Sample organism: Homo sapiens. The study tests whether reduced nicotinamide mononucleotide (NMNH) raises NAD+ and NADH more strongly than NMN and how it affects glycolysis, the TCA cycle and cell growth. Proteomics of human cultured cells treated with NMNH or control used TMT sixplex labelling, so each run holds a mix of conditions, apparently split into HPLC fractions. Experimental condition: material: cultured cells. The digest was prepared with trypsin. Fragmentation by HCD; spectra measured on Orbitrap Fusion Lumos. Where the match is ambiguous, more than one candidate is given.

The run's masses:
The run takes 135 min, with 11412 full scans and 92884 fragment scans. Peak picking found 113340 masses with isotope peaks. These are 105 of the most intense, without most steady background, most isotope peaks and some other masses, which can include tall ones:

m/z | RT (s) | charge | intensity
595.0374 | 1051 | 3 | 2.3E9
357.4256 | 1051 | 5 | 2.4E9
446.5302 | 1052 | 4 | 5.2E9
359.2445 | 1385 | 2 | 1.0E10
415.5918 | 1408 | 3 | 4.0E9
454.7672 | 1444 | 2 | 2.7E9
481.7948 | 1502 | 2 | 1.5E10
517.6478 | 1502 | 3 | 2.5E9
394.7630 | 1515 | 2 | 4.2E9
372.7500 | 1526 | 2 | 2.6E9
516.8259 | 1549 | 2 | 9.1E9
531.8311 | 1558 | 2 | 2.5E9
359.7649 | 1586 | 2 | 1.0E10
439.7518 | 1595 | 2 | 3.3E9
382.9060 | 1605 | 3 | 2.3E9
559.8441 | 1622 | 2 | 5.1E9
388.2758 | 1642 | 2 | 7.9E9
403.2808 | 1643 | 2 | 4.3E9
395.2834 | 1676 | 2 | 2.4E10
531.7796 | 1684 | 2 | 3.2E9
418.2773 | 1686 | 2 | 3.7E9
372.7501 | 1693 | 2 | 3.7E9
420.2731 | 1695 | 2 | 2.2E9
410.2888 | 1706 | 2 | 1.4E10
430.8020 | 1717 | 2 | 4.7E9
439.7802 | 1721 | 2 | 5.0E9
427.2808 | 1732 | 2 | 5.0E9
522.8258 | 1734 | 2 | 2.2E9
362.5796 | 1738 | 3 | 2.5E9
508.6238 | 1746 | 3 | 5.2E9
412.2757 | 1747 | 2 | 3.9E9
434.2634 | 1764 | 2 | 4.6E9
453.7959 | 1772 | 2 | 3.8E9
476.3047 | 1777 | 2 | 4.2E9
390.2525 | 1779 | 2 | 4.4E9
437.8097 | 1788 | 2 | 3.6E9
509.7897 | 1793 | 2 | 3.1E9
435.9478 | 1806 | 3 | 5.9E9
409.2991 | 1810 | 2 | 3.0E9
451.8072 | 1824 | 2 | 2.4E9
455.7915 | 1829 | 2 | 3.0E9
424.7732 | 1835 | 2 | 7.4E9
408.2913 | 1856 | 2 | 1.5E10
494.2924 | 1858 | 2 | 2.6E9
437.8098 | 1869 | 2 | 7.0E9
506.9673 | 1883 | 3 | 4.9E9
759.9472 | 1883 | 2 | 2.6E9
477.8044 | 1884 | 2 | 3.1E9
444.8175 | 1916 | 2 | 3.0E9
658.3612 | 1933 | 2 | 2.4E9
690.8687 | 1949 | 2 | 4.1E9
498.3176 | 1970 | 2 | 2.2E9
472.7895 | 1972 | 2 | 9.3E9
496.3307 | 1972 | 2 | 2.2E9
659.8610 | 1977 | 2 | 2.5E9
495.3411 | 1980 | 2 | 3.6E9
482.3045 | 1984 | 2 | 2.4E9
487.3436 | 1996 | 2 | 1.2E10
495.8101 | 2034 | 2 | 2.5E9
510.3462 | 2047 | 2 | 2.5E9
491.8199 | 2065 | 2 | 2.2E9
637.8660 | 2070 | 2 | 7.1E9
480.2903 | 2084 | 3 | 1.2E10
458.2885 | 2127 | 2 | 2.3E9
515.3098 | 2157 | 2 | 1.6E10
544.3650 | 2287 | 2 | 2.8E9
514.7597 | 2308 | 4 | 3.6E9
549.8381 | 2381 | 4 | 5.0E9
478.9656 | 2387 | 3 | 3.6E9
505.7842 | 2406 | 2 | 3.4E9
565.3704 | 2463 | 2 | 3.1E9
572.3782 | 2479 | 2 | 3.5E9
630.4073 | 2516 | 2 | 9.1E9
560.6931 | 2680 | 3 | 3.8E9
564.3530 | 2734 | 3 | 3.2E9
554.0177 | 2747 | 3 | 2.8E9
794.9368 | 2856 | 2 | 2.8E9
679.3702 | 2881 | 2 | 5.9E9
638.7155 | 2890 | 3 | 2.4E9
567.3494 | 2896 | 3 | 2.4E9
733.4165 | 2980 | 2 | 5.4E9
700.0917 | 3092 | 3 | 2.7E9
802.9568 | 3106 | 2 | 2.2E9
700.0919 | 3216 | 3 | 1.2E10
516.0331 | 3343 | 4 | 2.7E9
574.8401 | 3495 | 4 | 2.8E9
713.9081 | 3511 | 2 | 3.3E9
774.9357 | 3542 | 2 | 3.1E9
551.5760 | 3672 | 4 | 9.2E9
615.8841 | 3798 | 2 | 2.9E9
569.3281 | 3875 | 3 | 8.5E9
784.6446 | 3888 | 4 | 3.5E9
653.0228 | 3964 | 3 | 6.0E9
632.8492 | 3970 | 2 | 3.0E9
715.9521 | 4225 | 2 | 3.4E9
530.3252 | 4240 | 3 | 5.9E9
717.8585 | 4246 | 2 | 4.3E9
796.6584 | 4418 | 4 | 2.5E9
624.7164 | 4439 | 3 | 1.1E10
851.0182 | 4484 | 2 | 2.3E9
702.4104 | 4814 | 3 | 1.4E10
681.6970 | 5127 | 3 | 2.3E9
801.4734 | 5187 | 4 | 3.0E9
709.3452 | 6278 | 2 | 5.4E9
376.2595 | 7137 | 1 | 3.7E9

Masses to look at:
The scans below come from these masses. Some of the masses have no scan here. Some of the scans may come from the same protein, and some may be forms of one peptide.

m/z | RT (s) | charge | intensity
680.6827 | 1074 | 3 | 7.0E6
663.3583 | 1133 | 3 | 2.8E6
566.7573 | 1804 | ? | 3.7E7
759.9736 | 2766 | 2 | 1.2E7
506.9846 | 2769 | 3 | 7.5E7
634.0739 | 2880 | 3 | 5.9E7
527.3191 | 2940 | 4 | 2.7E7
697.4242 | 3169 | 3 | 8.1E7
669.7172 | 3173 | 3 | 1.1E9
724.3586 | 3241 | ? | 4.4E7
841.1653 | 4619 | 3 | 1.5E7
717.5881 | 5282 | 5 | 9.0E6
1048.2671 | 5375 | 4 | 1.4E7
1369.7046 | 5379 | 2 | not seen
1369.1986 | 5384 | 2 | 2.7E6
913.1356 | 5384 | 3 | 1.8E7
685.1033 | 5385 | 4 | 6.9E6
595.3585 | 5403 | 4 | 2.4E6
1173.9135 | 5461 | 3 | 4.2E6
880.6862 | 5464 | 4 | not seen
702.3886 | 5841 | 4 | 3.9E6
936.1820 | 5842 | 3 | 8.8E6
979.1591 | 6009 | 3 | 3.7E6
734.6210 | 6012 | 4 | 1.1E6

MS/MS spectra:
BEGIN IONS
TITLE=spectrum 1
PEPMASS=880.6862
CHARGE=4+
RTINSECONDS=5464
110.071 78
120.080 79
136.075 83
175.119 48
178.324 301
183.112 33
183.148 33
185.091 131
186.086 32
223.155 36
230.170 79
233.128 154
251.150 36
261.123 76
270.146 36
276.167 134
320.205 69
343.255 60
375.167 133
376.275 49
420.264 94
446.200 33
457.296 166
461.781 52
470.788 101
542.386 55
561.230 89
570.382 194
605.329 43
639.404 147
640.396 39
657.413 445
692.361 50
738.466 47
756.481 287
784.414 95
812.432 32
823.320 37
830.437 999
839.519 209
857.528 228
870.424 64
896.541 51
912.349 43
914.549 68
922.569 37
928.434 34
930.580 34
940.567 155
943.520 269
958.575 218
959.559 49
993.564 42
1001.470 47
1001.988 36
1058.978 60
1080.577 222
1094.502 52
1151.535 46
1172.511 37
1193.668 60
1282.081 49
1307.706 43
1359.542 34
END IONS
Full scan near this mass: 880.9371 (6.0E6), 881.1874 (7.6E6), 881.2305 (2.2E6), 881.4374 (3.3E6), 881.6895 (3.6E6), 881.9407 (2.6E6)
Potential peptides: {"[TMT6plex]-LNLSVTTPYNADFDGDEMNLHLPQSLETR": 0.99}
Peak annotations:
- y7, 830.437
- b4, 657.413
- b5, 756.481
- y8, 943.520
- b6, 857.528
- y9, 1080.577
- b7, 958.575
- b6-H2O, 839.519
- b3, 570.382
- b2, 457.296
- b7-H2O, 940.567
- PY-CO internal, 233.128
- b4-H2O, 639.404
- y2, 276.167
- PYN internal, 375.167
- PYNAD internal, 561.230
- Y immonium, 136.075
- tag ion, 230.170
- F immonium, 120.080
- H immonium, 110.071
- PY internal, 261.123
- y15++, 870.424
- y10, 1193.668
- b1, 343.255
- y18++, 1058.978
- a3, 542.386
- y19++, 1094.502
- y1, 175.119
- y17++, 1001.470
- b5-H2O, 738.466
- y11, 1307.706
- y5, 605.329
- LH-CO internal, 223.155
- LH internal, 251.150
- a7, 930.580
- PYNA internal, 446.200
- y7-H2O, 812.432
- NA internal, 186.086

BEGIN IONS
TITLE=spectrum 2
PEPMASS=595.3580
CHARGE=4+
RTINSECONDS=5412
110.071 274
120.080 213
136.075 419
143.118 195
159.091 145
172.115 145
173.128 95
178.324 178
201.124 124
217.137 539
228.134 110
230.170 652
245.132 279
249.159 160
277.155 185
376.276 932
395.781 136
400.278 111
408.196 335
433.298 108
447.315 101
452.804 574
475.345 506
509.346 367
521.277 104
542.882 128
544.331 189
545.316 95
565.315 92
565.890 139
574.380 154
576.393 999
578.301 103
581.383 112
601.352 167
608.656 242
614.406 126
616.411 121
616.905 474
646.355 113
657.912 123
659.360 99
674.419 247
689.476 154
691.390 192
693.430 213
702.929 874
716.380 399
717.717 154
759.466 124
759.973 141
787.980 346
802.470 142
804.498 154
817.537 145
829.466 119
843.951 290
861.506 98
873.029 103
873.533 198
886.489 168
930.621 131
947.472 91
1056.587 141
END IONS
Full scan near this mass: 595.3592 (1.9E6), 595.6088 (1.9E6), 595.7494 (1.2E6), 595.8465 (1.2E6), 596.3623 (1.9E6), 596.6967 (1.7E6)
Potential peptides: {"MLYLIGLGLGDAK[TMT6plex]DITVK[TMT6plex]": 0.99}
Peak annotations:
- y3, 576.393
- y1, 376.276
- y9++, 702.929
- tag ion, 230.170
- a2, 217.137
- y2, 475.345
- y7++, 616.905
- Y immonium, 136.075
- y11++, 787.980
- b3, 408.196
- b2, 245.132
- y8++, 674.419
- y13++ iso1, 873.533
- b6, 691.390
- DAK[TMT6plex] internal, 544.331
- LY internal, 277.155
- GDAK[TMT6plex] internal, 601.352
- LY-CO internal, 249.159
- y5, 804.498
- y4, 689.476
- y10++ iso1, 759.973
- TV internal, 201.124
- y10++, 759.466
- y6++, 581.383
- GLG internal, 228.134
- b4, 521.277
- y13++, 873.029
- DAK[TMT6plex]D internal, 659.360
- TV-CO internal, 173.128

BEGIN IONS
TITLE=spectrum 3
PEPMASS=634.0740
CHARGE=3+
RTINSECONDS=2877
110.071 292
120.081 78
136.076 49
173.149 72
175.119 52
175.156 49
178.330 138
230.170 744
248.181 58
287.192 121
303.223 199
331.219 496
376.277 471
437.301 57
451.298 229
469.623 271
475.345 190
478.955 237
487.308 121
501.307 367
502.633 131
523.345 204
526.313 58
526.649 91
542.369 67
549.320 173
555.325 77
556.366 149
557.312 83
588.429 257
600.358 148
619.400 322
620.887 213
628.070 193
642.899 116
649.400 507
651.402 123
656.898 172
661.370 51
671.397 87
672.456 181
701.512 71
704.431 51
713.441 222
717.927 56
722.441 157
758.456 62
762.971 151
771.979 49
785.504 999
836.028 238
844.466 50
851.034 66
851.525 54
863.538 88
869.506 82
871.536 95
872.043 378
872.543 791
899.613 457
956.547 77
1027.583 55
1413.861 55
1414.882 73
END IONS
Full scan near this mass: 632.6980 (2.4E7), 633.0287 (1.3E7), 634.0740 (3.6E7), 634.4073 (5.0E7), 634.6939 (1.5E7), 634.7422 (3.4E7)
Potential peptides: {"[TMT6plex]-TPESK[TMT6plex]PTILVK[TMT6plex]": 0.99}
Peak annotations:
- y10++, 785.504
- tag ion, 230.170
- b1, 331.219
- y1, 376.277
- y6, 899.613
- b5++, 501.307
- y3, 588.429
- b9++, 713.441
- a1, 303.223
- precursor-H2O+++, 628.070
- y2, 475.345
- y8++, 672.456
- b8++, 656.898
- b10++, 762.971
- K[TMT6plex]PT internal, 556.366
- b7++, 600.358
- PESK[TMT6plex] internal, 671.397
- b3, 557.312
- y4, 701.512
- b9-H2O++, 704.431

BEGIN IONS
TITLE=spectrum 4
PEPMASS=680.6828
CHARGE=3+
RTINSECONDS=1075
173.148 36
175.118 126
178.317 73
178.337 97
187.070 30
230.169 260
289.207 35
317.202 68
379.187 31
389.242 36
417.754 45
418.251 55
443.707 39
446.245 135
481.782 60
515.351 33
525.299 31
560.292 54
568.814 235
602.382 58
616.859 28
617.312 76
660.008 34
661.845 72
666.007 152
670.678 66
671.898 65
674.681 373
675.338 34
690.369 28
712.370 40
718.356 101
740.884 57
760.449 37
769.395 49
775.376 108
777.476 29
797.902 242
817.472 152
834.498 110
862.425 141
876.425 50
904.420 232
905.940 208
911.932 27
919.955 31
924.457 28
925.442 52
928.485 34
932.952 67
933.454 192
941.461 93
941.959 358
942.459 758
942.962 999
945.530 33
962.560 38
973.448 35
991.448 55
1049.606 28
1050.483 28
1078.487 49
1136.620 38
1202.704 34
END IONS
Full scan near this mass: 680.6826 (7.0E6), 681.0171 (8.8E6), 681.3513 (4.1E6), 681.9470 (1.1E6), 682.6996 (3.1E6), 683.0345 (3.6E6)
Potential peptides: {"[TMT6plex]-SEGGGTGESSQGGTSK[TMT6plex]R": 0.99}
Peak annotations:
- precursor-H2O+++, 674.681
- tag ion, 230.169
- y15++, 797.902
- y9++, 568.814
- b8, 904.420
- b16++, 933.454
- y6-NH3, 817.472
- y16++, 862.425
- b2, 446.245
- y1, 175.118
- y6, 834.498
- b7, 775.376
- b6, 718.356
- b5, 617.312
- y11++, 661.845
- b1, 317.202
- y7++, 481.782
- y3-NH3, 602.382
- y13++, 740.884
- a2, 418.251
- b9, 991.448
- b4, 560.292
- a8, 876.425
- y14++, 769.395
- b10, 1078.487
- y6++, 417.754
- y12++, 712.370
- y7, 962.560
- y9, 1136.620
- y5-NH3, 760.449
- y5++, 389.242
- b9-H2O, 973.448
- a1, 289.207
- y2-NH3, 515.351
- y7-NH3, 945.530
- y8++, 525.299
- EG internal, 187.070
- y5, 777.476
- b16-H2O++, 924.457
- a10, 1050.483

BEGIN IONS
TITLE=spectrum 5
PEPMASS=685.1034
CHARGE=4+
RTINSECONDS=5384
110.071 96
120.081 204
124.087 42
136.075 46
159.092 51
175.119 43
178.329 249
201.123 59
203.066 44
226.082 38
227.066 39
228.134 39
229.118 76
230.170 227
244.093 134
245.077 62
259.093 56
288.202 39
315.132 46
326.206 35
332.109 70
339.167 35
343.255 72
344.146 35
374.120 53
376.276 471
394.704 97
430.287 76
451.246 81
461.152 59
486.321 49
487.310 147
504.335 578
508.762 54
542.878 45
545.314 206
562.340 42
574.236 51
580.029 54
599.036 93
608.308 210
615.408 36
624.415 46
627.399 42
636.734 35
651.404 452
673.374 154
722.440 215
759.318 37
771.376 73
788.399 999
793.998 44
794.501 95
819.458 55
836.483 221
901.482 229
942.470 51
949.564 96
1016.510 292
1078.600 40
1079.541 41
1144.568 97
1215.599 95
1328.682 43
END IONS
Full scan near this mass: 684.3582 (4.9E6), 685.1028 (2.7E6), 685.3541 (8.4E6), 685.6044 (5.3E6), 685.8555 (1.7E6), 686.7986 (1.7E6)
Potential peptides: {"[TMT6plex]-LSDQDLDQALSDEELNAFQK[TMT6plex]": 0.99}
Peak annotations:
- b5, 788.399
- y2, 504.335
- y1, 376.276
- y3, 651.404
- b7, 1016.510
- b6, 901.482
- tag ion, 230.170
- y5, 836.483
- y4, 722.440
- b3, 545.314
- F immonium, 120.081
- b4, 673.374
- y2-NH3, 487.310
- DQ internal, 244.093
- b8, 1144.568
- y6, 949.564
- b9, 1215.599
- b2, 430.287
- DL internal, 229.118
- b5-NH3, 771.376
- b1, 343.255
- SDE internal, 332.109
- DE internal, 245.077
- SDEE internal, 461.152
- LS internal, 201.123
- EE internal, 259.093
- y5-NH3, 819.458
- DEE internal, 374.120
- y2-H2O, 486.321
- DQA internal, 315.132
- SD internal, 203.066
- b10, 1328.682
- LN internal, 228.134
- DE-H2O internal, 227.066
- DLD internal, 344.146
- y3++, 326.206

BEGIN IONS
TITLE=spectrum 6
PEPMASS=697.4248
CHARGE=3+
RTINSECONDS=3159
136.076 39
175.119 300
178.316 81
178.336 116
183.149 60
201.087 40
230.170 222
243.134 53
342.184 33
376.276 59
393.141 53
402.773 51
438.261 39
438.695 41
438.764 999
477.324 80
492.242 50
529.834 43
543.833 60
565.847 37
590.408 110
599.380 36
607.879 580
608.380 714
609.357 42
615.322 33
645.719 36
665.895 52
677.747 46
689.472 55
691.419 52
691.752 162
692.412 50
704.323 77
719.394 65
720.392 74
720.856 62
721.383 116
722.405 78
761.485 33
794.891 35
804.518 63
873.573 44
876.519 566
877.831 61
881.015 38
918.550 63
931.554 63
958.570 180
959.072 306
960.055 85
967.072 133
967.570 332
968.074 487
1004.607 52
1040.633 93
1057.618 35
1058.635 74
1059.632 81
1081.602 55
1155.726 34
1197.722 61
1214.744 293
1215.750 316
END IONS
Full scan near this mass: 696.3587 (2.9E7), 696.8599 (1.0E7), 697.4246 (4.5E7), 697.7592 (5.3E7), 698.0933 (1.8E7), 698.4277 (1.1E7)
Potential peptides: {"[TMT6plex]-SK[TMT6plex]SDPIMLLK[TMT6plex]DR": 0.99}
Peak annotations:
- b4++, 438.764
- y8++ iso1, 608.380
- y8++, 607.879
- b4, 876.519
- y8 iso1, 1215.750
- b11++ iso1, 959.072
- y1, 175.119
- y8, 1214.744
- tag ion, 230.170
- b11++, 958.570
- precursor-NH3+++, 691.752
- y8-NH3, 1197.722
- b6++, 543.833
- precursor-H2O+++, 691.419
- y6, 1004.607
- b8++, 665.895
- y5, 873.573
- b7++, 609.357
- PIM internal, 342.184
- b3, 761.485

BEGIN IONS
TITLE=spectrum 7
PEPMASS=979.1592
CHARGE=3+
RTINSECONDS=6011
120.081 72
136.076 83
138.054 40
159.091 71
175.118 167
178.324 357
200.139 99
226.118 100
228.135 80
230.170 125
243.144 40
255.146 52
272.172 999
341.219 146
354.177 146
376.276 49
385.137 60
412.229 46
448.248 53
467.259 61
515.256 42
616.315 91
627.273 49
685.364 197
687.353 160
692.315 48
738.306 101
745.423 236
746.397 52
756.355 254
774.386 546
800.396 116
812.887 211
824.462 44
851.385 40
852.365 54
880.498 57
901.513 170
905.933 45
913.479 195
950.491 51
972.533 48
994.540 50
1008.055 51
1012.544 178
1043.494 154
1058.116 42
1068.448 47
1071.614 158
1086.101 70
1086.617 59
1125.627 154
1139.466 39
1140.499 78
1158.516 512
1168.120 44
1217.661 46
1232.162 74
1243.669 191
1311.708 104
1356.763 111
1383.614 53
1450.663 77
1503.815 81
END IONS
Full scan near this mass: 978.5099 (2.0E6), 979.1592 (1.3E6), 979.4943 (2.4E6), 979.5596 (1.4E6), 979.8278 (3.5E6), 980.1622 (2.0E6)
Potential peptides: {"[TMT6plex]-EAGEASPGDDPQQLWLVLDGIQDPR": 0.99}
Peak annotations:
- y2, 272.172
- b6, 774.386
- b10, 1158.516
- y6, 685.364
- y8, 913.479
- y9, 1012.544
- y1, 175.118
- b5, 687.353
- y10, 1125.627
- b9, 1043.494
- PQQ internal, 354.177
- tag ion, 230.170
- y7, 800.396
- y11, 1311.708
- PQ internal, 226.118
- b4, 616.315
- b10-H2O, 1140.499
- W immonium, 159.091
- PQQL internal, 467.259
- PGDD internal, 385.137
- b12, 1383.614
- y2-NH3, 255.146
- y9-H2O, 994.540
- y4, 515.256

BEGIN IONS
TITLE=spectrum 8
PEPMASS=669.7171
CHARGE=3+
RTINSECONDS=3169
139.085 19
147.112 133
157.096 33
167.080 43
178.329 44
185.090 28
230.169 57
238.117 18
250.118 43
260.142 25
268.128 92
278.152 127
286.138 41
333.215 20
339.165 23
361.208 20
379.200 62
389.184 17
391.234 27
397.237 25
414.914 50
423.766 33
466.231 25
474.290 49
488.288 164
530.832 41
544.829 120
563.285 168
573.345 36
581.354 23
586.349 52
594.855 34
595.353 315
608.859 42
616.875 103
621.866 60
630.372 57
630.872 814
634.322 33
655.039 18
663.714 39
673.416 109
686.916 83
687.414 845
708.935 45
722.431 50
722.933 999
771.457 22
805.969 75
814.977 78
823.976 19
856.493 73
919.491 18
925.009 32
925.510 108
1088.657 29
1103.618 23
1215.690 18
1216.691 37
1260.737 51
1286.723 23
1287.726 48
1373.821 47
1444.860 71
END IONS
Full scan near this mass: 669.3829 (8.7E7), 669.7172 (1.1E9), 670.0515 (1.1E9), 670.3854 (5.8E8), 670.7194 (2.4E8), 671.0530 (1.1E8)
Potential peptides: no confident match

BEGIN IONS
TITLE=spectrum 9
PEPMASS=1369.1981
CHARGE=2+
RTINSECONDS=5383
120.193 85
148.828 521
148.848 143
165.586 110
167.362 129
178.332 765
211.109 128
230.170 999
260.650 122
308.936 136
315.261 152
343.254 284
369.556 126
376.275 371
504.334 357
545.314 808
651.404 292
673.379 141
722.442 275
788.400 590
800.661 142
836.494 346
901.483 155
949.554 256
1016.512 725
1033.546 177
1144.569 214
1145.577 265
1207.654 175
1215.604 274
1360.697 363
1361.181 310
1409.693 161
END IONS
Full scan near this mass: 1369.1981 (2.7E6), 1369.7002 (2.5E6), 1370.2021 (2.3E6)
Same neutral mass as scan 5, at another charge and at about the same time. Shared peaks include scan 5's b6, b7, b8, b9, y1, y2, y3 and y4.
Potential peptides: {"[TMT6plex]-LSDQDLDQALSDEELNAFQK[TMT6plex]": 0.99}
Peak annotations:
- tag ion, 230.170
- b3, 545.314
- b7, 1016.512
- b5, 788.400
- y1, 376.275
- precursor-NH3++, 1360.697
- y2, 504.334
- y3, 651.404
- b1, 343.254
- y4, 722.442
- b9, 1215.604
- b8 iso1, 1145.577
- b8, 1144.569
- y8, 1207.654
- b6, 901.483
- a1, 315.261
- b4, 673.379

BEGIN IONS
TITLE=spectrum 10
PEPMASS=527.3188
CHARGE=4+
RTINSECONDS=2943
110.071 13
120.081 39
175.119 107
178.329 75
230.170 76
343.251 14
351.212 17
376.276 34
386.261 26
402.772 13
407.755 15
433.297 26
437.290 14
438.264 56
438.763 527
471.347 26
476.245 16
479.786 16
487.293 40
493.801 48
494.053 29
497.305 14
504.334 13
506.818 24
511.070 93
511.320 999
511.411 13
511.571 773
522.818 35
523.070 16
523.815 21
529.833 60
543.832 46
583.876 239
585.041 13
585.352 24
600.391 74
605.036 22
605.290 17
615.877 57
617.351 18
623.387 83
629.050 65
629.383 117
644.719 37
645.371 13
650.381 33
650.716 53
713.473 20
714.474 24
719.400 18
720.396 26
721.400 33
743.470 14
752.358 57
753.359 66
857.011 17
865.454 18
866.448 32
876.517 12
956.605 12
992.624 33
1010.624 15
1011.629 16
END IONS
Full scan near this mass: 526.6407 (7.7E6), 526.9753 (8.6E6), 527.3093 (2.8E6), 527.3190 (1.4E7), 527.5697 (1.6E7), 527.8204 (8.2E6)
Against scan 6, this peptide measures about 15.99 Da heavier. Shared peaks include scan 6's b4, b4++, b6++ and y1. Moved by the same mass, divided by the ion's charge: scan 6's b7++ to 617.351, y8++ to 615.877.
Potential peptides: {"[TMT6plex]-SK[TMT6plex]SDPIM[Oxidation]LLK[TMT6plex]DR": 0.90}
Peak annotations:
- precursor-CH4SO++++, 511.320
- precursor-CH4SO++++ iso1, 511.571
- b4++, 438.763
- y8-CH4SO++, 583.876
- y1, 175.119
- tag ion, 230.170
- y8++, 615.877
- b6++, 543.832
- b5++, 487.293
- b11+++, 644.719
- precursor-H2O++++, 522.818
- b7++, 617.351
- precursor-H2O++++ iso1, 523.070
- y5++, 437.290
- b4, 876.517
- y6-CH4SO, 956.605

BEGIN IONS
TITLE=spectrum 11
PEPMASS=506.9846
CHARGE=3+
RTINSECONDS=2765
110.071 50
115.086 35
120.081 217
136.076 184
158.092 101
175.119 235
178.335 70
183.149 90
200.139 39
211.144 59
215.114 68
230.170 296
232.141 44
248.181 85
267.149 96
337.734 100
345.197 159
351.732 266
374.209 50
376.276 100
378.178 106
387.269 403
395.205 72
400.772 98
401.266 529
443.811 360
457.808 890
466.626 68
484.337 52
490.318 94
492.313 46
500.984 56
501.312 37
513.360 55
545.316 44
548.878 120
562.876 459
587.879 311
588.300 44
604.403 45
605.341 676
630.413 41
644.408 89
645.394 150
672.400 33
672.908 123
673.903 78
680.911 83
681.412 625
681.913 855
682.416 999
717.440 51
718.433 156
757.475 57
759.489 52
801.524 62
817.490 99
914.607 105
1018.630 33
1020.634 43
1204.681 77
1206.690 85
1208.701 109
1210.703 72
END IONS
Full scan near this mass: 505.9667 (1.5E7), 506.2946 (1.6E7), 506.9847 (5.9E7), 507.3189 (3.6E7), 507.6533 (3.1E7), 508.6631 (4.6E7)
Potential peptides: {"[TMT6plex]-DK[TMT6plex]VIPLYGR": 0.99}
Peak annotations:
- b4++, 457.808
- y5, 605.341
- b3++, 401.266
- b6++, 562.876
- y8++, 587.879
- tag ion, 230.170
- b2++, 351.732
- y1, 175.119
- Y immonium, 136.076
- b1, 345.197
- y3-NH3, 378.178
- b4, 914.607
- y1-NH3, 158.092
- y7, 817.490
- IP-CO internal, 183.149
- b7++, 644.408
- y3, 395.205
- y2-NH3, 215.114
- b3, 801.524
- IP internal, 211.144
- precursor-H2O+++, 500.984
- PLY internal, 374.209
- y2, 232.141
- precursor-NH3+++, 501.312

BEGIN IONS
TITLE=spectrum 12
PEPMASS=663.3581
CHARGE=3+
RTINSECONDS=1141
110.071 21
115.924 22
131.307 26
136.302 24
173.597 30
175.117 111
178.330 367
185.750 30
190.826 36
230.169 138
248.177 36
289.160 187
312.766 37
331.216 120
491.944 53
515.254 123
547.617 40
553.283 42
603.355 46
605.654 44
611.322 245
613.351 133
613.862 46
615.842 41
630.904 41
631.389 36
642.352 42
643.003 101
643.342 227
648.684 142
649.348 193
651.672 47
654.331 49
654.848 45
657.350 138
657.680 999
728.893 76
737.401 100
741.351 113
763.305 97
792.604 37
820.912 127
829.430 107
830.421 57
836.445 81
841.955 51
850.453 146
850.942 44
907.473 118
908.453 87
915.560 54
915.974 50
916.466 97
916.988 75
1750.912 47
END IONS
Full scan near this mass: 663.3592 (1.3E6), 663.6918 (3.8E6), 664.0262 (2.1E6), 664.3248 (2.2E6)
Potential peptides: {"[TMT6plex]-TPPRPQGQRPEPENR": 0.90}
Peak annotations:
- precursor-NH3+++, 657.680
- y2, 289.160
- b13++, 850.453
- precursor-H2O+++, 657.350
- tag ion, 230.169
- y14-NH3++, 820.912
- y4, 515.254
- b1, 331.216
- b14++, 907.473
- y6, 741.351
- y1, 175.117
- y14++, 829.430
- b11++, 737.401
- b11-NH3++, 728.893
- y11++, 654.331
- y14+++, 553.283
- b9-NH3++, 615.842

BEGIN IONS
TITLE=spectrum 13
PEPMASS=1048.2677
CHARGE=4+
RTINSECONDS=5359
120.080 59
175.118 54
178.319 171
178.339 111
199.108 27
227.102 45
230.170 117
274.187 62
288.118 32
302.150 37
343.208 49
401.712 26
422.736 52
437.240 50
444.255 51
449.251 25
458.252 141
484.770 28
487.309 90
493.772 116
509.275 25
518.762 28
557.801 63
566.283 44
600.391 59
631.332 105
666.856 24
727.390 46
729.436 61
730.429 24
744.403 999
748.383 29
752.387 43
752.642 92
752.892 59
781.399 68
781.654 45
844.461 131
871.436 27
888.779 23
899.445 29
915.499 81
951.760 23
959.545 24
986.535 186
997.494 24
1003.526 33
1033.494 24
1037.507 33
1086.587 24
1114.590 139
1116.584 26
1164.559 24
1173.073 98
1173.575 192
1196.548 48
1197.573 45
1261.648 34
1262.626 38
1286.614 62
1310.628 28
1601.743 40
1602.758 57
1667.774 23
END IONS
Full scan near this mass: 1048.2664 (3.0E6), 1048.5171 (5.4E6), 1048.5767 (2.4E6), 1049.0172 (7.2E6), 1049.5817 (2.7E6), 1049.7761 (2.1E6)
Potential peptides: {"K[TMT6plex]EIEDAAQFATADPEPPLEELGYHIYSSDPPFEVR": 0.95}
Peak annotations:
- y6, 744.403
- y20++ iso1, 1173.575
- b7, 986.535
- b6++, 458.252
- b8, 1114.590
- b5, 844.461
- tag ion, 230.170
- b7++, 493.772
- b9++, 631.332
- y20++, 1173.073
- b2, 487.309
- b6, 915.499
- b8++, 557.801
- y2, 274.187
- b4, 729.436
- b12++, 752.892
- b3, 600.391
- F immonium, 120.080
- y28++, 1602.758
- y1, 175.118
- b5++, 422.736
- EPPL internal, 437.240
- y10, 1196.548
- y6-NH3, 727.390
- PE internal, 227.102
- y32+++, 1197.573
- PPLEE internal, 566.283
- b21++, 1262.626
- b9, 1261.648
- TAD internal, 288.118
- b7-H2O++, 484.770
- PE-CO internal, 199.108
- b6-H2O++, 449.251
- y9, 1033.494
- b10++, 666.856
- y20-NH3++, 1164.559

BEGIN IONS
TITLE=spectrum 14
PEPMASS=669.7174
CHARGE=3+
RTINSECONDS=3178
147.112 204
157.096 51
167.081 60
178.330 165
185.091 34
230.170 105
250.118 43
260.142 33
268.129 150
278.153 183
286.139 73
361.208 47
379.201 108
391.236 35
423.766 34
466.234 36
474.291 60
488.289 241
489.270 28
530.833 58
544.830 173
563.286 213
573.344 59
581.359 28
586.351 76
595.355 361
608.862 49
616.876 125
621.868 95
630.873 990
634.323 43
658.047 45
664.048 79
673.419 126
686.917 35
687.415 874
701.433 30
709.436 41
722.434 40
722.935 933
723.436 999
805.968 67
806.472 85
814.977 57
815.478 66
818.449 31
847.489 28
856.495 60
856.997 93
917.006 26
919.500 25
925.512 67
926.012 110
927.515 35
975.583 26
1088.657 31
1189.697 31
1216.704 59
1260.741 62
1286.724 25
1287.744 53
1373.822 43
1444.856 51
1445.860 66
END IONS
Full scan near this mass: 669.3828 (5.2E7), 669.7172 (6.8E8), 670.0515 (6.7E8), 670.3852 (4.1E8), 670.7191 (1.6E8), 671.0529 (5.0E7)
Potential peptides: unassigned

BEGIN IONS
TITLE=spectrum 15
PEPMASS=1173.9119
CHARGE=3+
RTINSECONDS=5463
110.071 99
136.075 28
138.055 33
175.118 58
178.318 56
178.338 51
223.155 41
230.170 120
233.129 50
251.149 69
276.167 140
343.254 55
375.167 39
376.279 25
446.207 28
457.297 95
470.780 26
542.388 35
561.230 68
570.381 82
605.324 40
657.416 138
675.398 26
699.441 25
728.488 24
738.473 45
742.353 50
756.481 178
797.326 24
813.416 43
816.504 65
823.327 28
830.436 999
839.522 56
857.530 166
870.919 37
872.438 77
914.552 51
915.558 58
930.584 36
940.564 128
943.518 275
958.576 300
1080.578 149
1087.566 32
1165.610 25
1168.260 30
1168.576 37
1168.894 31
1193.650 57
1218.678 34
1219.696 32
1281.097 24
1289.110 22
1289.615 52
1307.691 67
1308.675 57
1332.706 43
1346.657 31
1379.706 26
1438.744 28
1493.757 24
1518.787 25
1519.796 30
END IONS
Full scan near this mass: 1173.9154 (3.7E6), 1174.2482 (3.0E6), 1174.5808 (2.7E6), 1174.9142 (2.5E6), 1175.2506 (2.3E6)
The same neutral mass as scan 1, in a different charge state and at about the same time. Recurring here: that scan's b6, b7, y1, y2, y5, y7, y8 and y9.
Potential peptides: {"[TMT6plex]-LNLSVTTPYNADFDGDEMNLHLPQSLETR": 0.99}
Peak annotations:
- y7, 830.436
- b7, 958.576
- y8, 943.518
- b5, 756.481
- b6, 857.530
- y9, 1080.578
- y2, 276.167
- b4, 657.416
- b7-H2O, 940.564
- tag ion, 230.170
- H immonium, 110.071
- b2, 457.297
- b3, 570.381
- LH internal, 251.149
- PYNAD internal, 561.230
- y1, 175.118
- b6-H2O, 839.522
- b1, 343.254
- b21++ iso1, 1289.615
- b5-H2O, 738.473
- y7-NH3, 813.416
- LH-CO internal, 223.155
- y5, 605.324
- PYN internal, 375.167
- a7, 930.584
- a3, 542.388
- b12 iso1, 1519.796
- Y immonium, 136.075
- y12, 1438.744
- b12, 1518.787
- a5, 728.488
- b21++, 1289.110

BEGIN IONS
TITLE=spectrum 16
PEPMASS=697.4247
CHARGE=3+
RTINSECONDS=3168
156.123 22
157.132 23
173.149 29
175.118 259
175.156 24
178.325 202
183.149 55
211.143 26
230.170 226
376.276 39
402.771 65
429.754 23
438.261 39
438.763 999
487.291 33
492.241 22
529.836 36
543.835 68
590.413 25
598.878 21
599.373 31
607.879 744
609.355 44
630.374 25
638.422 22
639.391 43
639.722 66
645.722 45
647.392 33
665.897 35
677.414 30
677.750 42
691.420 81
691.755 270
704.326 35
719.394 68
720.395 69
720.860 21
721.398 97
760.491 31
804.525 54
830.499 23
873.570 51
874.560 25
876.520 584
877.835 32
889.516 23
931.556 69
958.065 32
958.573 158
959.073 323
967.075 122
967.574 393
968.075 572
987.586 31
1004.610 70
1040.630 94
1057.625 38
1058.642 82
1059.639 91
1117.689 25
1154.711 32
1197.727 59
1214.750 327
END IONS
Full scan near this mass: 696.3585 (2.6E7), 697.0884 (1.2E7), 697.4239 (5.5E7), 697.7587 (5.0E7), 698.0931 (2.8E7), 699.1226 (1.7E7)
The same precursor as scan 6 and at about the same time. Shared peaks include that scan's b7++, b8++, b11++, y1, y5, y6, y8 and y8++.
Potential peptides: {"[TMT6plex]-SK[TMT6plex]SDPIMLLK[TMT6plex]DR": 0.99}
Peak annotations:
- b4++, 438.763
- y8++, 607.879
- b4, 876.520
- y8, 1214.750
- b11++ iso1, 959.073
- precursor-NH3+++, 691.755
- y1, 175.118
- tag ion, 230.170
- b11++, 958.573
- precursor-H2O+++, 691.420
- y6, 1004.610
- b6++, 543.835
- y8-NH3, 1197.727
- PI-CO internal, 183.149
- y5, 873.570
- b7++, 609.355
- b8++, 665.897
- b5++, 487.291
- y3, 647.392
- y4, 760.491
- y8-NH3++, 599.373
- y6-NH3, 987.586
- PI internal, 211.143
- y3-NH3, 630.374
- y7, 1117.689
- b4-H2O++, 429.754
- y8-H2O++, 598.878

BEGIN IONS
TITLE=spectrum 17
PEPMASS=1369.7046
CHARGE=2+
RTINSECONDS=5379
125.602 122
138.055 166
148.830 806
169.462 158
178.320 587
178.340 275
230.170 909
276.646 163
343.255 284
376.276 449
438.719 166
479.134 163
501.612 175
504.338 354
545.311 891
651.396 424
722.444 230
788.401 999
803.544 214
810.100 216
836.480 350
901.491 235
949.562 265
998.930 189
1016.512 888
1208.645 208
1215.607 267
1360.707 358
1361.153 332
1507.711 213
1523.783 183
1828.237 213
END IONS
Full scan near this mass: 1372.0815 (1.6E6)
Potential peptides: {"[TMT6plex]-LSDQDLDQALSDEELNAFQK[TMT6plex] isolated at M+1": 0.99}
Peak annotations:
- b5, 788.401
- tag ion, 230.170
- b3, 545.311
- b7, 1016.512
- y1, 376.276
- y3, 651.396
- precursor-NH3++, 1360.707
- y2, 504.338
- y5, 836.480
- b1, 343.255
- b9, 1215.607
- y6, 949.562
- b6, 901.491
- y4, 722.444

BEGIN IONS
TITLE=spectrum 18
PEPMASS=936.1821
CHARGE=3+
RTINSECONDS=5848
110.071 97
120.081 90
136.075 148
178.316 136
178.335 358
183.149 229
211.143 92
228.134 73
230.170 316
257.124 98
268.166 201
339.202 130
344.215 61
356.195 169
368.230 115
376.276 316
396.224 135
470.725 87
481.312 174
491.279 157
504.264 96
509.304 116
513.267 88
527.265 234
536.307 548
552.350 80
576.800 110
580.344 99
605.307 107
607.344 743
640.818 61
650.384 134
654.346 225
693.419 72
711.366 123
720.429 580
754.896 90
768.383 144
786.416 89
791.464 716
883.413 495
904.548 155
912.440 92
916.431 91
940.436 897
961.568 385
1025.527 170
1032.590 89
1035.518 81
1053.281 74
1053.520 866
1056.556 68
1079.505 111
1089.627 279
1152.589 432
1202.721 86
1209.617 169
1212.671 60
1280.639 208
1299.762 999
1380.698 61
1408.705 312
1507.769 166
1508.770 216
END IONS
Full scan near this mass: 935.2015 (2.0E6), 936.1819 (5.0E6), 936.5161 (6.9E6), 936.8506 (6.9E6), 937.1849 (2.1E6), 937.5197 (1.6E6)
Potential peptides: {"[TMT6plex]-NFYGGN[Deamidated]GIVGAQVPLGAGIALAC[Carbamidomethyl]K[TMT6plex]": 0.99}
Peak annotations:
- y11, 1299.762
- b7, 940.436
- b8, 1053.520
- y3, 607.344
- y5, 791.464
- y4, 720.429
- y2, 536.307
- b6, 883.413
- b9, 1152.589
- y7, 961.568
- tag ion, 230.170
- y1, 376.276
- b12, 1408.705
- y9, 1089.627
- PL-CO internal, 183.149
- b3, 654.346
- b13 iso1, 1508.770
- b11, 1280.639
- PLG internal, 268.166
- a8, 1025.527
- b10, 1209.617
- VGAQ internal, 356.195
- b13, 1507.769
- b2, 491.279
- y6, 904.548
- Y immonium, 136.075
- b5, 768.383
- AQVP internal, 396.224
- y11++, 650.384
- PLGA internal, 339.202
- b4, 711.366
- PLGAGI internal, 509.304
- GAQ internal, 257.124
- a7, 912.440
- PL internal, 211.143
- F immonium, 120.081
- y10, 1202.721
- b8-H2O, 1035.518
- QV internal, 228.134
- b1, 344.215

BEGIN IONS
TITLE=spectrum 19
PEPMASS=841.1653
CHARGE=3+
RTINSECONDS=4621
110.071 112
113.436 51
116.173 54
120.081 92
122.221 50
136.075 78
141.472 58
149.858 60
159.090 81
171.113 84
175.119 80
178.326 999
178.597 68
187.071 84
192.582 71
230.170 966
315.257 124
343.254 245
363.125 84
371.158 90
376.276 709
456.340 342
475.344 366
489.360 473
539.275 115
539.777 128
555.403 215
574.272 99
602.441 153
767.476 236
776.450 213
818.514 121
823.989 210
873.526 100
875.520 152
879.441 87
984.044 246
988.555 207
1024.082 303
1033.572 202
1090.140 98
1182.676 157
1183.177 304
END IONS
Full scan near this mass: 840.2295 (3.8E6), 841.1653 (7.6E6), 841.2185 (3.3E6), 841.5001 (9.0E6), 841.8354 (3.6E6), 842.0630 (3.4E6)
Potential peptides: {"[TMT6plex]-LLVSGSSDSTLK[TMT6plex]VWDVK[TMT6plex]": 0.99}
Peak annotations:
- tag ion, 230.170
- y1, 376.276
- y2, 475.344
- b2, 456.340
- b15++, 1024.082
- y14++, 984.044
- b1, 343.254
- y9++, 767.476
- b3, 555.403
- y4, 776.450
- b12++, 823.989
- b8, 988.555
- y15++, 1033.572
- y5, 875.520
- a1, 315.257
- b7, 873.526
- W immonium, 159.090

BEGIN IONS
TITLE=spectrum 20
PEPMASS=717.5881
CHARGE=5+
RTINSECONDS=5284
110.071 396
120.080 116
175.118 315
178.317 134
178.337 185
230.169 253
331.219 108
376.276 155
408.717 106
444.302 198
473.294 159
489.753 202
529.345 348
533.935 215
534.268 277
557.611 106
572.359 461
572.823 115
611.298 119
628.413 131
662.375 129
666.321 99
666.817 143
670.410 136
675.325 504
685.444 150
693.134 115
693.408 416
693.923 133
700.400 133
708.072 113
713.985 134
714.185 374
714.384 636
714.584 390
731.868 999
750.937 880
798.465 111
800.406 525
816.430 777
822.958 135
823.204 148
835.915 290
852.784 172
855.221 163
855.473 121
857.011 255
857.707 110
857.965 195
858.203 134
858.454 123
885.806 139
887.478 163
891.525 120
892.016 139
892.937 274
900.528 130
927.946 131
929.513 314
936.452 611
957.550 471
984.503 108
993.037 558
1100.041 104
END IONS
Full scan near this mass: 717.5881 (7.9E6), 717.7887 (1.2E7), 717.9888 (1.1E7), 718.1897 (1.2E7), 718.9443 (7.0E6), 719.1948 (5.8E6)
Potential peptides: {"[TMT6plex]-TLQEDLVK[TMT6plex]DVLSNAHIQNELEREFER": 0.99}
Peak annotations:
- y11++, 731.868
- b9++, 750.937
- b5, 816.430
- precursor-NH3^5 iso1, 714.384
- y15++, 936.452
- y10++, 675.325
- b13++, 957.550
- b3, 572.359
- H immonium, 110.071
- precursor-NH3^5 iso2, 714.584
- precursor-NH3^5, 714.185
- y1, 175.118
- b6, 929.513
- y13++, 835.915
- y12+++ iso1, 534.268
- y14++, 892.937
- b11++, 857.011
- tag ion, 230.169
- y12+++, 533.935
- y7++, 489.753
- b2, 444.302
- y19+++, 852.784
- K[TMT6plex]D internal, 473.294
- DLVK[TMT6plex] internal, 685.444
- y10-NH3++, 666.817
- y20+++, 885.806
- b12-NH3++, 892.016
- precursor-H2O^5, 713.985
- y15-NH3++, 927.946
- b12++, 900.528
- b12-H2O++, 891.525
- y9++, 611.298
- F immonium, 120.080
- b15+++, 708.072
- b1, 331.219
- y13+++, 557.611
- y18++, 1100.041
- y10-H2O++, 666.321

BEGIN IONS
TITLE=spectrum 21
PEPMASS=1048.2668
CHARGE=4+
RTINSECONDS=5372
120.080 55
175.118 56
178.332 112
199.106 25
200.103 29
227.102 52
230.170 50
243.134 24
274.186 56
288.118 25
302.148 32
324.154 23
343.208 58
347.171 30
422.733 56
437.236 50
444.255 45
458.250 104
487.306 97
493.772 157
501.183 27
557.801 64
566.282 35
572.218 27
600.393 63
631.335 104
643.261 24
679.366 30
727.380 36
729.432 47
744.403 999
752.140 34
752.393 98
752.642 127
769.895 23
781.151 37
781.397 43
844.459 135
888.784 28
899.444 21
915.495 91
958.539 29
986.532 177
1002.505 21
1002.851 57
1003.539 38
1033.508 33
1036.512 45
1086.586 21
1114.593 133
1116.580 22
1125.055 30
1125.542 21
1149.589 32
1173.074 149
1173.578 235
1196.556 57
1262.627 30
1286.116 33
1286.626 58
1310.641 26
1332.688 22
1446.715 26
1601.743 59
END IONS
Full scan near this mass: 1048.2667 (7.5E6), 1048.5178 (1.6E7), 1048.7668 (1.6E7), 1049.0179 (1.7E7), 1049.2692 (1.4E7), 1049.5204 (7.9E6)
The same precursor as scan 13 and at about the same time. The peaks in common include scan 13's b9++, b21++, y1, y2, y6, y9, y10 and y20++.
Potential peptides: {"K[TMT6plex]EIEDAAQFATADPEPPLEELGYHIYSSDPPFEVR": 0.95}
Peak annotations:
- y6, 744.403
- y20++ iso1, 1173.578
- b7, 986.532
- b7++, 493.772
- y20++, 1173.074
- b5, 844.459
- b8, 1114.593
- b6++, 458.250
- b9++, 631.335
- b2, 487.306
- b6, 915.495
- b8++, 557.801
- b3, 600.393
- y22++ iso1, 1286.626
- y10, 1196.556
- b5++, 422.733
- y2, 274.186
- y1, 175.118
- F immonium, 120.080
- PE internal, 227.102
- tag ion, 230.170
- EPPL internal, 437.236
- b4, 729.432
- y6-NH3, 727.380
- PPLEE internal, 566.282
- y9, 1033.508
- y22++, 1286.116
- PPLEEL internal, 679.366
- b21++, 1262.627
- AQF internal, 347.171
- a7, 958.539
- AQ internal, 200.103
- y12, 1446.715
- TAD internal, 288.118
- PE-CO internal, 199.106
- EI internal, 243.134
- PEP internal, 324.154
- b10, 1332.688

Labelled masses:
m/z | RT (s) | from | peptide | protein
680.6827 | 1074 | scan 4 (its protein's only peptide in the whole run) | [TMT6plex]-SEGGGTGESSQGGTSK[TMT6plex]R | TUT1 (rests on one peptide)
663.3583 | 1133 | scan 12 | [TMT6plex]-TPPRPQGQRPEPENR | RNF185
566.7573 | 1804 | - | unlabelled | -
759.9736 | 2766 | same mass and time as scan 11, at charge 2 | [TMT6plex]-DK[TMT6plex]VIPLYGR | RNF185
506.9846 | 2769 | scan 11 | [TMT6plex]-DK[TMT6plex]VIPLYGR | RNF185
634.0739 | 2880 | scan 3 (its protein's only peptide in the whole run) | [TMT6plex]-TPESK[TMT6plex]PTILVK[TMT6plex] | RRP15 (rests on one peptide)
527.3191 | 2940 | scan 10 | [TMT6plex]-SK[TMT6plex]SDPIM[Oxidation]LLK[TMT6plex]DR | PDHA1
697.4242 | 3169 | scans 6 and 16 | [TMT6plex]-SK[TMT6plex]SDPIMLLK[TMT6plex]DR | PDHA1
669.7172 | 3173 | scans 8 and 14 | unlabelled | -
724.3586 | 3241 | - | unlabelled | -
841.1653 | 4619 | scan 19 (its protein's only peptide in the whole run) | [TMT6plex]-LLVSGSSDSTLK[TMT6plex]VWDVK[TMT6plex] | NLE1 (rests on one peptide)
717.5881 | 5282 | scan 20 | [TMT6plex]-TLQEDLVK[TMT6plex]DVLSNAHIQNELEREFER | POLR2A
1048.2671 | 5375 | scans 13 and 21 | K[TMT6plex]EIEDAAQFATADPEPPLEELGYHIYSSDPPFEVR | PDHA1
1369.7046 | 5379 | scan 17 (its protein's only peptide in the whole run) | [TMT6plex]-LSDQDLDQALSDEELNAFQK[TMT6plex] isolated at M+1 | RHOT2 (rests on one peptide)
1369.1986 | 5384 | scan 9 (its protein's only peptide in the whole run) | [TMT6plex]-LSDQDLDQALSDEELNAFQK[TMT6plex] | RHOT2 (rests on one peptide)
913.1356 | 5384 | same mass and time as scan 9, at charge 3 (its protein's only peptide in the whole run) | [TMT6plex]-LSDQDLDQALSDEELNAFQK[TMT6plex] | RHOT2 (rests on one peptide)
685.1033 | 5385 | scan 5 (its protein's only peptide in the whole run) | [TMT6plex]-LSDQDLDQALSDEELNAFQK[TMT6plex] | RHOT2 (rests on one peptide)
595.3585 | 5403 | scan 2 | MLYLIGLGLGDAK[TMT6plex]DITVK[TMT6plex] | DPH5
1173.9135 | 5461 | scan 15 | [TMT6plex]-LNLSVTTPYNADFDGDEMNLHLPQSLETR | POLR2A
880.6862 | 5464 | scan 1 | [TMT6plex]-LNLSVTTPYNADFDGDEMNLHLPQSLETR | POLR2A
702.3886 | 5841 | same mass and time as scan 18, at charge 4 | [TMT6plex]-NFYGGN[Deamidated]GIVGAQVPLGAGIALAC[Carbamidomethyl]K[TMT6plex] | PDHA1
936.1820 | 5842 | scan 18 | [TMT6plex]-NFYGGN[Deamidated]GIVGAQVPLGAGIALAC[Carbamidomethyl]K[TMT6plex] | PDHA1
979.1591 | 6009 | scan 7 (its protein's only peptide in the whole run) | [TMT6plex]-EAGEASPGDDPQQLWLVLDGIQDPR | MRM1 (rests on one peptide)
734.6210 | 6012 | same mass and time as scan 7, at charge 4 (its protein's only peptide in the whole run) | [TMT6plex]-EAGEASPGDDPQQLWLVLDGIQDPR | MRM1 (rests on one peptide)

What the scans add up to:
- Scans 1, 15 and 20: 2 peptides of DNA-directed RNA polymerase II subunit RPB1 (POLR2A, P24928). These scans cover residues 484-512 and 933-958 of its 1970 residues.
- Scans 6, 10, 13, 16, 18 and 21: 3 peptides of Pyruvate dehydrogenase E1 component subunit alpha, somatic form, mitochondrial (PDHA1, P08559). These scans cover residues 159-182, 312-323 and 344-378 of its 390 residues.
- Scans 11 and 12: 2 peptides of E3 ubiquitin-protein ligase RNF185 (RNF185, Q96GF1). These scans cover residues 86-94 and 106-120 of its 192 residues.